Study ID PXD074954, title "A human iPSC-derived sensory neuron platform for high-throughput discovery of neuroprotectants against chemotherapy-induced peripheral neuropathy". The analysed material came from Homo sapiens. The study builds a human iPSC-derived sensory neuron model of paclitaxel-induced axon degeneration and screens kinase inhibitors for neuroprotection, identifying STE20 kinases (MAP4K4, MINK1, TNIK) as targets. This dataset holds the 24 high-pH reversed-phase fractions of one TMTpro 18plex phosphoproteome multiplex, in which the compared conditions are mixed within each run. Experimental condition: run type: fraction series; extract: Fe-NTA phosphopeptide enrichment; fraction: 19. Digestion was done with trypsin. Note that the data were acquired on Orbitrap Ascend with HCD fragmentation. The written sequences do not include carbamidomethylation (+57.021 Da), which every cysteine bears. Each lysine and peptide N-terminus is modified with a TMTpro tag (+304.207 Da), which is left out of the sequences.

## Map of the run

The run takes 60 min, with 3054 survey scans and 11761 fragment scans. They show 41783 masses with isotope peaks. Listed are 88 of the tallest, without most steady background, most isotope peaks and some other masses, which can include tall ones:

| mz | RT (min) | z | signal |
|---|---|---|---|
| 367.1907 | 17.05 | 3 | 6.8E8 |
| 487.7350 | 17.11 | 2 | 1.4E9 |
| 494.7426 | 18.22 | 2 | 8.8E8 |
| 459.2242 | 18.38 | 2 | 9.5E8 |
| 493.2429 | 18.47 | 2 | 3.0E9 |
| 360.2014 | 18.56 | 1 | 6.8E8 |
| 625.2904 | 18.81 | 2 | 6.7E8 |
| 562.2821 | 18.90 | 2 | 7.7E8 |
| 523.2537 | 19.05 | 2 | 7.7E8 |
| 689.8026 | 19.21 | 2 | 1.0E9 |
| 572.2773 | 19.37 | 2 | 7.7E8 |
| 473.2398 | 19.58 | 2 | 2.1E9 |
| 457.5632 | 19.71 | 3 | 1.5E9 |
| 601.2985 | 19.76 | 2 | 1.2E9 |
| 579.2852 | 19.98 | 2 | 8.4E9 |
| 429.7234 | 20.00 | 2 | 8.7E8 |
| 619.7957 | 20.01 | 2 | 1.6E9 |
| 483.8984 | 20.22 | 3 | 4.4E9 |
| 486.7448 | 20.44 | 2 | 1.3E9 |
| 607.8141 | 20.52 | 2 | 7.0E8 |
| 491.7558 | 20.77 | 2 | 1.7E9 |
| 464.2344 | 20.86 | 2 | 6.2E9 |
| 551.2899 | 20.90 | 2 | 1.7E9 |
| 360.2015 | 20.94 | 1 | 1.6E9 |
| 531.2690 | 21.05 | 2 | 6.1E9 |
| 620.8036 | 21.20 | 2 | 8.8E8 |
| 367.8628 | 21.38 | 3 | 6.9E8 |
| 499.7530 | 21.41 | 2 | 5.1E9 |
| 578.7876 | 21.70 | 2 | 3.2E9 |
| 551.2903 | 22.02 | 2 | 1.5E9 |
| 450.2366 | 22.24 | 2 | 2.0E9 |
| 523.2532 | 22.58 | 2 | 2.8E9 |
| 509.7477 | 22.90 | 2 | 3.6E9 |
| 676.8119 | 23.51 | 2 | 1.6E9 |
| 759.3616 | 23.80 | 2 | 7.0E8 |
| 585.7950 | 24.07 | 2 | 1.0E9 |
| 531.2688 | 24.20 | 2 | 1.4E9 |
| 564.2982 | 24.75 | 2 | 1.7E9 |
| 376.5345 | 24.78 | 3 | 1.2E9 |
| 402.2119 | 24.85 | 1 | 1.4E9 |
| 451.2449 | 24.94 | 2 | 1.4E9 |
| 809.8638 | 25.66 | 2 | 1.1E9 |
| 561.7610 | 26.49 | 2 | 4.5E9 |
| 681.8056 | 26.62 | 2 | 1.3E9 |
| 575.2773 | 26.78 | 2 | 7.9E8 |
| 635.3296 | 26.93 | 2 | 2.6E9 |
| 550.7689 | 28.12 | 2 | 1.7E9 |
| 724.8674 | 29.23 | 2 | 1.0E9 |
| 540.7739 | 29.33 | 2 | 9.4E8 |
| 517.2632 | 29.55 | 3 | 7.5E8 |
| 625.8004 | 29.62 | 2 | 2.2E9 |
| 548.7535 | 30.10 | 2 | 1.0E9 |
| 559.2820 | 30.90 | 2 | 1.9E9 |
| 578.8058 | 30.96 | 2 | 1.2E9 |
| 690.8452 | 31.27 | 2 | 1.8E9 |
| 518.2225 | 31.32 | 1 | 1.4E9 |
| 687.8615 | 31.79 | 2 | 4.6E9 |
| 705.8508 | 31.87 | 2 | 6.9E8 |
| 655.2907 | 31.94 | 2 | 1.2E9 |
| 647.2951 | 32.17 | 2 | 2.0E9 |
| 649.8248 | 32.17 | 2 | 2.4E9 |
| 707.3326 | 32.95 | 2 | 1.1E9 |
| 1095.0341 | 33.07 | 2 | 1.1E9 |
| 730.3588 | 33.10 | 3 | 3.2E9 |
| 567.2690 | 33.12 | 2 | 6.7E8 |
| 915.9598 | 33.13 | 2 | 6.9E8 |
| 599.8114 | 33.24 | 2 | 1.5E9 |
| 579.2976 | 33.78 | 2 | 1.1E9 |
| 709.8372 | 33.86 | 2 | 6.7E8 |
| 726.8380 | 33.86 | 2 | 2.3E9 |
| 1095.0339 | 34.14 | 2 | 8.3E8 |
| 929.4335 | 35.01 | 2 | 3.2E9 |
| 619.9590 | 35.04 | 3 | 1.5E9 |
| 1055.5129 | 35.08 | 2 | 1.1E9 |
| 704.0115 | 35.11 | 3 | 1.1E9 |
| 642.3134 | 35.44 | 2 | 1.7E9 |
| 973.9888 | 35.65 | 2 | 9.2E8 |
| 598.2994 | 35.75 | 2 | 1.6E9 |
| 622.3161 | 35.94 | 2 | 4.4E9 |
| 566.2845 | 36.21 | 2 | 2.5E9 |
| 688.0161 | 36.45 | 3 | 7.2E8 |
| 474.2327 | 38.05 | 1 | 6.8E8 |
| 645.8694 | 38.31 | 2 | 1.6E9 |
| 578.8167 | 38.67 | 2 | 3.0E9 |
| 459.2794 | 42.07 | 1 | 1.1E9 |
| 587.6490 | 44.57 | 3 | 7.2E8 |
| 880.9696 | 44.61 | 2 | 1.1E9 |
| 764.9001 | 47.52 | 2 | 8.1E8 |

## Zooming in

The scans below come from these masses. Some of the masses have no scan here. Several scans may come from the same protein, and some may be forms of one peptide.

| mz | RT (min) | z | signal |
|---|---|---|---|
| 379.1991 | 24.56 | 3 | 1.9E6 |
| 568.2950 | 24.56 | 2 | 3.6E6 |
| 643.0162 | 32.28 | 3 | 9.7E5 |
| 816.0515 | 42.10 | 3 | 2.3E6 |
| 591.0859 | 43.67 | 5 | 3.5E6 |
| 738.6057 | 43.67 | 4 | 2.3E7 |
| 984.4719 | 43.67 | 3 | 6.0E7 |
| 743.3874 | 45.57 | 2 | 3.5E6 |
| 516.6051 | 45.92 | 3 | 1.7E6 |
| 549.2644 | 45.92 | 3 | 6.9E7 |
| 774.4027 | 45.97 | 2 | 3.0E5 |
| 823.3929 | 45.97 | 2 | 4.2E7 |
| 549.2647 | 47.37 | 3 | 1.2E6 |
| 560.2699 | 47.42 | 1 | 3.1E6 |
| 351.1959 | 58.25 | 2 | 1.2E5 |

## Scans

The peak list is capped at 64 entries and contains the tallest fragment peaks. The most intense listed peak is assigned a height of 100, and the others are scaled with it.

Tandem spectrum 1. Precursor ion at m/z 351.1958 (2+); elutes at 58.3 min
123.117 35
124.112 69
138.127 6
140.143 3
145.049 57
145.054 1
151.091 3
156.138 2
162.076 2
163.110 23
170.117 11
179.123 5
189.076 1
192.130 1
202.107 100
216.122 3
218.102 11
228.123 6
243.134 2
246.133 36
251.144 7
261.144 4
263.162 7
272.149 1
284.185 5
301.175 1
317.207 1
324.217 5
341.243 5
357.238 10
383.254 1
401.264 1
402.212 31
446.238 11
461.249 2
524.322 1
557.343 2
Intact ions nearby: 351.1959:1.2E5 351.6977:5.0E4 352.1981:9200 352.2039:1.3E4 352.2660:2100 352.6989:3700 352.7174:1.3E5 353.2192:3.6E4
What each peak is: none
Rank 1: none found

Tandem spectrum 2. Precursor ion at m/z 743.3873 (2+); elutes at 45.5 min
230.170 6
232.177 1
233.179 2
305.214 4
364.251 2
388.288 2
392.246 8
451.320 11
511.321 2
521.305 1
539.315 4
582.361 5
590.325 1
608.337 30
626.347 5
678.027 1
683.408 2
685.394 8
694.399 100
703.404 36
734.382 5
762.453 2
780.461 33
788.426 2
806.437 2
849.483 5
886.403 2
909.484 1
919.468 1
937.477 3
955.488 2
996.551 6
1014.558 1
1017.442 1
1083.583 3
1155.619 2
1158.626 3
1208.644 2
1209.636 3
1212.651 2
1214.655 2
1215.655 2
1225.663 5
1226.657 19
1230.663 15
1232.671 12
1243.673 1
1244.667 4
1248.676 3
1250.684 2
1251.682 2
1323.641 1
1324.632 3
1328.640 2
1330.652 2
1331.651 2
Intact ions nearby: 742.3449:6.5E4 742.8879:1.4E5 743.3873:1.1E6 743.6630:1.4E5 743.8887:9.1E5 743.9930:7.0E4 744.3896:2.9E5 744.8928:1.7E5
What each peak is: 451.320: y1 +K, 582.361: y2 +M, 683.408: y3 +T, 780.461: y4 +P, 392.246: b1 +S, 539.315: b2 +F, 762.453: y4-H2O, 849.483: y5-H3PO4, 996.551: y6-H3PO4, 521.305: b2-H2O, 608.337: b3-H3PO4, 806.437: b5-H3PO4, 886.403: b5-H2O, 937.477: b6-H3PO4, 1017.442: b6-H2O, 364.251: a1, 511.321: a2, 694.399: p-H3PO4++, 734.382: p-H2O++, 305.214: intact tag
Rank 1: SFS[Phospho]PTMK
Chance of being right: 99%
Also possible: none

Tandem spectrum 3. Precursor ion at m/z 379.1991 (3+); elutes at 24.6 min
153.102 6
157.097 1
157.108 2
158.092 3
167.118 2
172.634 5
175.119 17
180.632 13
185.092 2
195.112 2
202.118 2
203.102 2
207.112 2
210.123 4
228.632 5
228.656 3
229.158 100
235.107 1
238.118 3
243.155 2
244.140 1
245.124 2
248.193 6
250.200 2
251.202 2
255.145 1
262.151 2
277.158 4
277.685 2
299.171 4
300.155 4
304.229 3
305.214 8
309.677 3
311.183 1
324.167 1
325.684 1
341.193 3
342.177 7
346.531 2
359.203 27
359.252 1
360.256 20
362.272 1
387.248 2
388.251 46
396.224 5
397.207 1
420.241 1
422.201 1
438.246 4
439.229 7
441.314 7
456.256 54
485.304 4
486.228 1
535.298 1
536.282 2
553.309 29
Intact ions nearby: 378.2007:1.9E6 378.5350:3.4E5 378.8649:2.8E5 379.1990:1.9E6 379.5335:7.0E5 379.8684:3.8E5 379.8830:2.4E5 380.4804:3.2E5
What each peak is: 175.119: y1 +R, 262.151: y2 +S, 359.203: y3 +P, 456.256: y4 +P, 228.632: y4++, 553.309: y5 +P, 277.158: y5++, 325.684: y6++ +P, 486.228: b1 +T[Phospho], 157.108: y1-H2O, 158.092: y1-NH3, 244.140: y2-H2O, 245.124: y2-NH3, 341.193: y3-H2O, 342.177: y3-NH3, 438.246: y4-H2O, 439.229: y4-NH3, 535.298: y5-H2O, 536.282: y5-NH3, 485.304: b2-H3PO4, 305.214: intact tag
Rank 1: T[Phospho]PPPPSR
Chance of being right: 99%
Also possible: none

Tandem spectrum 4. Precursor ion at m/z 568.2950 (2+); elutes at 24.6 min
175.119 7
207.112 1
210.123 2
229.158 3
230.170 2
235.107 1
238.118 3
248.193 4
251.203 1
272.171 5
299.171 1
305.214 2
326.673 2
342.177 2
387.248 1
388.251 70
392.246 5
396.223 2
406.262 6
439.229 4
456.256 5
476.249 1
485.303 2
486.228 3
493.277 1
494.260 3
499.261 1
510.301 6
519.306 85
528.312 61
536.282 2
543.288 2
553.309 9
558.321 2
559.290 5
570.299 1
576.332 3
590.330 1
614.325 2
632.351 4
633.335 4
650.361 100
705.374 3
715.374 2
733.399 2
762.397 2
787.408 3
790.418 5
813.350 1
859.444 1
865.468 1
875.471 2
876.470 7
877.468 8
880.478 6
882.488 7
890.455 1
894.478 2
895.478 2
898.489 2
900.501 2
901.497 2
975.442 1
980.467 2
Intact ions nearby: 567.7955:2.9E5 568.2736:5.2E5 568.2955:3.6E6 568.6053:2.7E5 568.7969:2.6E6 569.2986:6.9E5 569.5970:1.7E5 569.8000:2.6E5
Same neutral mass as scan 3, in a different charge state and at about the same time. Shared peaks include that scan's b1, y1, y4 and y5.
What each peak is: 175.119: y1 +R, 456.256: y4 +PPS, 553.309: y5 +P, 650.361: y6 +P, 486.228: b1 +T[Phospho], 342.177: y3-NH3, 439.229: y4-NH3, 536.282: y5-NH3, 632.351: y6-H2O, 633.335: y6-NH3, 485.303: b2-H3PO4, 519.306: p-H3PO4++, 559.290: p-H2O++, 476.249: internal-PPPPS, 305.214: intact tag
Rank 1: T[Phospho]PPPPSR
Chance of being right: 95%
Also possible: none

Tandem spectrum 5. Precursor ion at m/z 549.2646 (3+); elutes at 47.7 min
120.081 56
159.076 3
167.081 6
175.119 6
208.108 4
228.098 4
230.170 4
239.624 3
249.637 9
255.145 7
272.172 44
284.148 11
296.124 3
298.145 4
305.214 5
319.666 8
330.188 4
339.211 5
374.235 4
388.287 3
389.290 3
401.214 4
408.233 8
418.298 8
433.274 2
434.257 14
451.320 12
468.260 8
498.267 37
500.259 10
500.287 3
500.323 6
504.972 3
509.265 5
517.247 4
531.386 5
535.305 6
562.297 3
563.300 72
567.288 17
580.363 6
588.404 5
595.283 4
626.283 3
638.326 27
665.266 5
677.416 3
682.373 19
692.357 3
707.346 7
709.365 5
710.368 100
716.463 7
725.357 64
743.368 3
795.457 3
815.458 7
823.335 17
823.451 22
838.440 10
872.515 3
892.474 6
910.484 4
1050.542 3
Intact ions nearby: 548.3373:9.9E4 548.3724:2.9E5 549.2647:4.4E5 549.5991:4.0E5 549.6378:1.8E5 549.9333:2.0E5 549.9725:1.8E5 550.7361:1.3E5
What each peak is: 175.119: y1 +R, 272.172: y2 +P, 401.214: y3 +E, 498.267: y4 +P, 249.637: y4++, 665.266: y5 +S[Phospho], 823.335: y7 +SA, 434.257: b1 +E, 563.300: b2 +E, 710.368: b3 +F, 823.451: b4 +L, 910.484: b5 +S, 255.145: y2-NH3, 567.288: y5-H3PO4, 284.148: y5-H3PO4++, 638.326: y6-H3PO4, 319.666: y6-H3PO4++, 725.357: y7-H3PO4, 838.440: y8-H3PO4, 692.357: b3-H2O, 892.474: b5-H2O, 1050.542: b7-H3PO4, 535.305: a2, 682.373: a3, 795.457: a4, 159.076: internal-SA, 120.081: imm F, 305.214: intact tag
Rank 1: EEFLSAS[Phospho]PEPR
Chance of being right: 99%
Also possible: none

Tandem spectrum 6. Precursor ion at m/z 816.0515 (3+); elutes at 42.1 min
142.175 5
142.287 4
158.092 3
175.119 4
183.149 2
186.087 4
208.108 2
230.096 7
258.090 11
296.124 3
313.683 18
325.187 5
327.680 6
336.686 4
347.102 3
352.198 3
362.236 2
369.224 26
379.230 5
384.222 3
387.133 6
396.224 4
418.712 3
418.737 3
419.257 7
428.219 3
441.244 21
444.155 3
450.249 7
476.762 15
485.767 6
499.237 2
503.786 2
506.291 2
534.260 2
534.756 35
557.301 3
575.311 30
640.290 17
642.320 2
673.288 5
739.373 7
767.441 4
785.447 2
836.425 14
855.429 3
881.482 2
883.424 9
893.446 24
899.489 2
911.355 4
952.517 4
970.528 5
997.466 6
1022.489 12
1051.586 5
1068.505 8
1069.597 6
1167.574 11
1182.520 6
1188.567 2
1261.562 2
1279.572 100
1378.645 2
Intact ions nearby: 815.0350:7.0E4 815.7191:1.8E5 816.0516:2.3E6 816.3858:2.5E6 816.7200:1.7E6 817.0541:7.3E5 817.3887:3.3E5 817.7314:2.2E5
What each peak is: 175.119: y1 +R, 369.224: y3 +PP, 642.320: y6 +GSE, 739.373: y7 +P, 836.425: y8 +P, 418.712: y8++, 893.446: y9 +G, 1022.489: y10 +E, 1182.520: y11 +C, 1279.572: y12 +P, 640.290: y12++, 1378.645: y13 +V, 362.236: b1 +G, 419.257: b2 +G, 506.291: b3 +S, 673.288: b4 +S[Phospho], 883.424: b6 +PL, 997.466: b7 +N, 1068.505: b8 +A, 1167.574: b9 +V, 158.092: y1-NH3, 352.198: y3-NH3, 1261.562: y12-H2O, 575.311: b4-H3PO4, 785.447: b6-H3PO4, 899.489: b7-H3PO4, 970.528: b8-H3PO4, 1069.597: b9-H3PO4, 855.429: a6, 186.087: internal-NA, 230.096: internal-PC-CO, 258.090: internal-PC, 325.187: internal-PLN, 347.102: internal-CEG, 387.133: internal-PCE, 396.224: internal-PLNA, 444.155: internal-PCEG
Rank 1: GGSS[Phospho]PLNAVPCEGPPGSEPPR
Chance of being right: 98%
Also possible: none

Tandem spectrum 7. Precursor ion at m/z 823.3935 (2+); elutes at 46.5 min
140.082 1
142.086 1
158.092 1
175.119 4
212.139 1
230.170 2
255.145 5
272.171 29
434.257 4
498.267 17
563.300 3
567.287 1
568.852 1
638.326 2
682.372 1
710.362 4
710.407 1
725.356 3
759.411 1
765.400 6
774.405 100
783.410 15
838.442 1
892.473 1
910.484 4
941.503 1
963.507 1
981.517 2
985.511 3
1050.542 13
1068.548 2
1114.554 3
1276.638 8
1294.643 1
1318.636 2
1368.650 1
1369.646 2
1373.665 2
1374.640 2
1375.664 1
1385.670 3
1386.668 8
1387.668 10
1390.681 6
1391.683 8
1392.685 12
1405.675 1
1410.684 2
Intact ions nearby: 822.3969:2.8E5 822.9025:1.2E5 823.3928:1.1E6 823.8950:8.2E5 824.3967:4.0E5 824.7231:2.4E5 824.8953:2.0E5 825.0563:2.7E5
The same neutral mass as scan 5, at another charge. Recurring here: scan 5's b1, b2, b3, b5, y1, y2 and y4.
What each peak is: 175.119: y1 +R, 272.171: y2 +P, 498.267: y4 +PE, 434.257: b1 +E, 563.300: b2 +E, 710.362: b3 +F, 910.484: b5 +LS, 981.517: b6 +A, 158.092: y1-NH3, 255.145: y2-NH3, 567.287: y5-H3PO4, 638.326: y6-H3PO4, 725.356: y7-H3PO4, 838.442: y8-H3PO4, 985.511: y9-H3PO4, 1114.554: y10-H3PO4, 892.473: b5-H2O, 963.507: b6-H2O, 1050.542: b7-H3PO4, 1276.638: b9-H3PO4, 682.372: a3, 774.405: p-H3PO4++
Rank 1: EEFLSAS[Phospho]PEPR
Chance of being right: 99%
Also possible: none

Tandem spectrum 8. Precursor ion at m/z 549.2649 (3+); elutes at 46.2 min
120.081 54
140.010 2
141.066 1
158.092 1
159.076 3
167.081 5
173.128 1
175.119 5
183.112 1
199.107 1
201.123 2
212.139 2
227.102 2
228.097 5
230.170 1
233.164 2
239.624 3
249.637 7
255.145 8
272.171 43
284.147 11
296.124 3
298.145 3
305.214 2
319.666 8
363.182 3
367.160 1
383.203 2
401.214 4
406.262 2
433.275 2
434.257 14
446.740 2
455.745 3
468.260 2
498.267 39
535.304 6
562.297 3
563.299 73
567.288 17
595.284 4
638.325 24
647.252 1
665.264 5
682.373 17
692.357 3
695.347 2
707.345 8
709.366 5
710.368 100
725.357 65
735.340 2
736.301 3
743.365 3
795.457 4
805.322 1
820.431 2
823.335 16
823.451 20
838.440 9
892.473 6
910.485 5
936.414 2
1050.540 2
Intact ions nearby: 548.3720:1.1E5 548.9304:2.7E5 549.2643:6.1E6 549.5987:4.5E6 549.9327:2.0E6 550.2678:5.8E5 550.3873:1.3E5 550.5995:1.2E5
Same neutral mass as scan 7, at another charge and at about the same time. Recurring here: that scan's b1, b2, b3, b5, y1, y2 and y4.
What each peak is: 175.119: y1 +R, 272.171: y2 +P, 401.214: y3 +E, 498.267: y4 +P, 249.637: y4++, 665.264: y5 +S[Phospho], 736.301: y6 +A, 823.335: y7 +S, 936.414: y8 +L, 434.257: b1 +E, 563.299: b2 +E, 710.368: b3 +F, 823.451: b4 +L, 910.485: b5 +S, 158.092: y1-NH3, 255.145: y2-NH3, 383.203: y3-H2O, 567.288: y5-H3PO4, 647.252: y5-H2O, 284.147: y5-H3PO4++, 638.325: y6-H3PO4, 319.666: y6-H3PO4++, 725.357: y7-H3PO4, 805.322: y7-H2O, 363.182: y7-H3PO4++, 838.440: y8-H3PO4, 692.357: b3-H2O, 892.473: b5-H2O, 1050.540: b7-H3PO4, 406.262: a1, 535.304: a2, 682.373: a3, 795.457: a4, 141.066: internal-SA-H2O, 159.076: internal-SA, 173.128: internal-LS-CO, 183.112: internal-LS-H2O, 199.107: internal-PE-CO, 201.123: internal-LS, 227.102: internal-PE, 120.081: imm F, 305.214: intact tag
Rank 1: EEFLSAS[Phospho]PEPR
Chance of being right: 99%
Also possible: none

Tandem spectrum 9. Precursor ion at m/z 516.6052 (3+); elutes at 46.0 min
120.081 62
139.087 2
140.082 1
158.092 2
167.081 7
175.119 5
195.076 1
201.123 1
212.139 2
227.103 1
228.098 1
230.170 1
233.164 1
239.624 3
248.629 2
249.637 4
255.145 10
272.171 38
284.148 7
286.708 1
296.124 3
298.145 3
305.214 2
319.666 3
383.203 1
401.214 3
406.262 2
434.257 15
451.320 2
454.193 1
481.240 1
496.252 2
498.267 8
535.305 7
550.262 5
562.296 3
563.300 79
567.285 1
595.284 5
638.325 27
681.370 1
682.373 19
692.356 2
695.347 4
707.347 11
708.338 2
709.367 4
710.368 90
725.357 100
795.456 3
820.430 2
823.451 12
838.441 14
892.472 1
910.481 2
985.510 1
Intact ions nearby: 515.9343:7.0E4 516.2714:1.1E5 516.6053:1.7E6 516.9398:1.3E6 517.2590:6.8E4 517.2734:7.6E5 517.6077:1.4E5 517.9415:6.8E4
Against scan 5, the neutral mass is about 97.98 Da lighter. Recurring here: scan 5's b3, b4, b5, y1, y2, y3, y4 and y4++. Shifted by that mass: scan 5's y5 to 567.285, y7 to 725.357.
What each peak is: 175.119: y1 +R, 272.171: y2 +P, 401.214: y3 +E, 498.267: y4 +P, 249.637: y4++, 567.285: y5 +S[Dehydrated], 284.148: y5++, 638.325: y6 +A, 319.666: y6++, 725.357: y7 +S, 838.441: y8 +L, 985.510: y9 +F, 434.257: b1 +E, 563.300: b2 +E, 710.368: b3 +F, 823.451: b4 +L, 910.481: b5 +S, 158.092: y1-NH3, 255.145: y2-NH3, 383.203: y3-H2O, 481.240: y4-NH3, 550.262: y5-NH3, 707.347: y7-H2O, 820.430: y8-H2O, 692.356: b3-H2O, 892.472: b5-H2O, 406.262: a1, 535.305: a2, 682.373: a3, 795.456: a4, 139.087: internal-S[Dehydrated]P-CO, 167.081: internal-S[Dehydrated]P, 201.123: internal-LS, 227.103: internal-PE, 228.098: internal-SAS[Dehydrated], 296.124: internal-S[Dehydrated]PE, 120.081: imm F, 305.214: intact tag
Rank 1: EEFLSAS[Dehydrated]PEPR
Chance of being right: 90%
Also possible: none

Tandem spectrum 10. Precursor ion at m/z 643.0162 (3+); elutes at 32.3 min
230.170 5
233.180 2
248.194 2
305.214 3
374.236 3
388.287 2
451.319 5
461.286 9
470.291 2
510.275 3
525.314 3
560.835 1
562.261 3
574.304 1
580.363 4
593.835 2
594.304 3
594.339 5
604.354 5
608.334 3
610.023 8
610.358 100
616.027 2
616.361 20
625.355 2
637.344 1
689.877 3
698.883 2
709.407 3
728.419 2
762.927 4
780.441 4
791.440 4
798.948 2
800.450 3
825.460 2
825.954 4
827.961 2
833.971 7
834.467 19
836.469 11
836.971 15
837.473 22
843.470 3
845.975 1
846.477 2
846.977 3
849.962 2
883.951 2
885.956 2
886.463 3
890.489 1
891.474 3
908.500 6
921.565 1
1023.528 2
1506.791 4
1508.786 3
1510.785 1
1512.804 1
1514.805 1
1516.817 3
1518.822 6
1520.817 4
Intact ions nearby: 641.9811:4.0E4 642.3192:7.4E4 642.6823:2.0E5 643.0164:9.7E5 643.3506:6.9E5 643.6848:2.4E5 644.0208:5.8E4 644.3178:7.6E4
What each peak is: 451.319: y1 +K, 580.363: y2 +E, 709.407: y3 +E, 780.441: y4 +A, 908.500: y5 +Q, 1023.528: y6 +D, 728.419: y7++ +K, 510.275: b3++ +S[Phospho]KD, 574.304: b4++ +Q, 890.489: y5-H2O, 891.474: y5-NH3, 921.565: b3-H3PO4, 461.286: b3-H3PO4++, 525.314: b4-H3PO4++, 560.835: b5-H3PO4++, 625.355: b6-H3PO4++, 689.877: b7-H3PO4++, 610.358: p-H3PO4+++, 637.344: p-NH3+++, 305.214: intact tag
Rank 1: S[Phospho]KDQAEEK
Chance of being right: 99%
Also possible: none

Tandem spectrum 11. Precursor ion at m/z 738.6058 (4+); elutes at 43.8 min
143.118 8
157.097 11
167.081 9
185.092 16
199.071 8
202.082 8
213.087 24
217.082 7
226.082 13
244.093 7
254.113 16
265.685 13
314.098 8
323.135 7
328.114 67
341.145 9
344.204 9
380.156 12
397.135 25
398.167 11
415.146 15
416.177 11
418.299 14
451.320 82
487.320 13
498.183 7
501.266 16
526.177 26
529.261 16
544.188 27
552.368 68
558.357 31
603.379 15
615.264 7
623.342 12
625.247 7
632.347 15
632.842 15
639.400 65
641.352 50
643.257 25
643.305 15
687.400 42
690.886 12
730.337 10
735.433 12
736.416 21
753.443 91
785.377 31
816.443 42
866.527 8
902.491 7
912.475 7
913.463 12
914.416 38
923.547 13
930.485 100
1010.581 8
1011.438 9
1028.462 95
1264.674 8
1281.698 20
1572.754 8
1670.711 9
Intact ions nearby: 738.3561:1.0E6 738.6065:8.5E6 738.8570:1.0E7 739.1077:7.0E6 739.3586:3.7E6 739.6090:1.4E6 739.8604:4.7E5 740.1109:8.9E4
What each peak is: 451.320: y1 +K, 552.368: y2 +T, 639.400: y3 +S, 753.443: y4 +N, 866.527: y5 +I, 923.547: y6 +G, 1010.581: y7 +S, 1281.698: y10 +PSS, 641.352: y10++, 690.886: y11++ +V, 418.299: b1 +L, 785.377: b4 +S[Phospho]AE, 914.416: b5 +E, 1028.462: b6 +N, 1670.711: b12, 735.433: y4-H2O, 736.416: y4-NH3, 1264.674: y10-NH3, 632.347: y10-H2O++, 632.842: y10-NH3++, 487.320: b2-H3PO4, 558.357: b3-H3PO4, 687.400: b4-H3PO4, 816.443: b5-H3PO4, 930.485: b6-H3PO4, 1011.438: b6-NH3, 157.097: internal-PS-CO, 167.081: internal-PS-H2O, 185.092: internal-PS, 199.071: internal-SE-H2O, 202.082: internal-NS, 213.087: internal-PD, 217.082: internal-SE, 226.082: internal-EN-H2O, 244.093: internal-EN, 323.135: internal-ENP-H2O, 328.114: internal-PDD, 341.145: internal-ENP, 415.146: internal-PDDS, 416.177: internal-PSSSG, 529.261: internal-PSSSGI, 544.188: internal-PDDSE, 643.257: internal-PDDSEV
Rank 1: LS[Phospho]AEENPDDSEVPSSSGINSTK
Chance of being right: 99%
Also possible: none

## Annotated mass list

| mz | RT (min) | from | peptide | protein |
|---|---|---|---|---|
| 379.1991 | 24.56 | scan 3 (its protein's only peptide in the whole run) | T[Phospho]PPPPSR | KSR1 (rests on one peptide) |
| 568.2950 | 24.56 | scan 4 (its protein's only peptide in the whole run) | T[Phospho]PPPPSR | KSR1 (rests on one peptide) |
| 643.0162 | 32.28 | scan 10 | S[Phospho]KDQAEEK | SRSF4 |
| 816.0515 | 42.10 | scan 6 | GGSS[Phospho]PLNAVPCEGPPGSEPPR | PRRC2A |
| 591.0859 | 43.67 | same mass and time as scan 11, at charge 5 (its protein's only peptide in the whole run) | LS[Phospho]AEENPDDSEVPSSSGINSTK | GTF3C3 (rests on one peptide) |
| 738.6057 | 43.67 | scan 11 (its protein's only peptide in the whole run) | LS[Phospho]AEENPDDSEVPSSSGINSTK | GTF3C3 (rests on one peptide) |
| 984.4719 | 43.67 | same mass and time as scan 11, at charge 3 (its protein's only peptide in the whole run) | LS[Phospho]AEENPDDSEVPSSSGINSTK | GTF3C3 (rests on one peptide) |
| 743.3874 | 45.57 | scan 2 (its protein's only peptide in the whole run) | SFS[Phospho]PTMK | SBNO1 (rests on one peptide) |
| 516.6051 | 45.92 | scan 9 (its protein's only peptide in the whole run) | EEFLSAS[Dehydrated]PEPR | ANKRD6 (rests on one peptide) |
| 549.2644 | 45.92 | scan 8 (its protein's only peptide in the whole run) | EEFLSAS[Phospho]PEPR | ANKRD6 (rests on one peptide) |
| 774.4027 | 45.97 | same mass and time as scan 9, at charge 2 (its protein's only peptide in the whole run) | EEFLSAS[Dehydrated]PEPR | ANKRD6 (rests on one peptide) |
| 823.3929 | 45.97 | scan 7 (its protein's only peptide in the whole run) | EEFLSAS[Phospho]PEPR | ANKRD6 (rests on one peptide) |
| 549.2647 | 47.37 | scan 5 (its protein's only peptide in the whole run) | EEFLSAS[Phospho]PEPR | ANKRD6 (rests on one peptide) |
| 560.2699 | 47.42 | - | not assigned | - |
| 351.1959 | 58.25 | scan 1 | not assigned | - |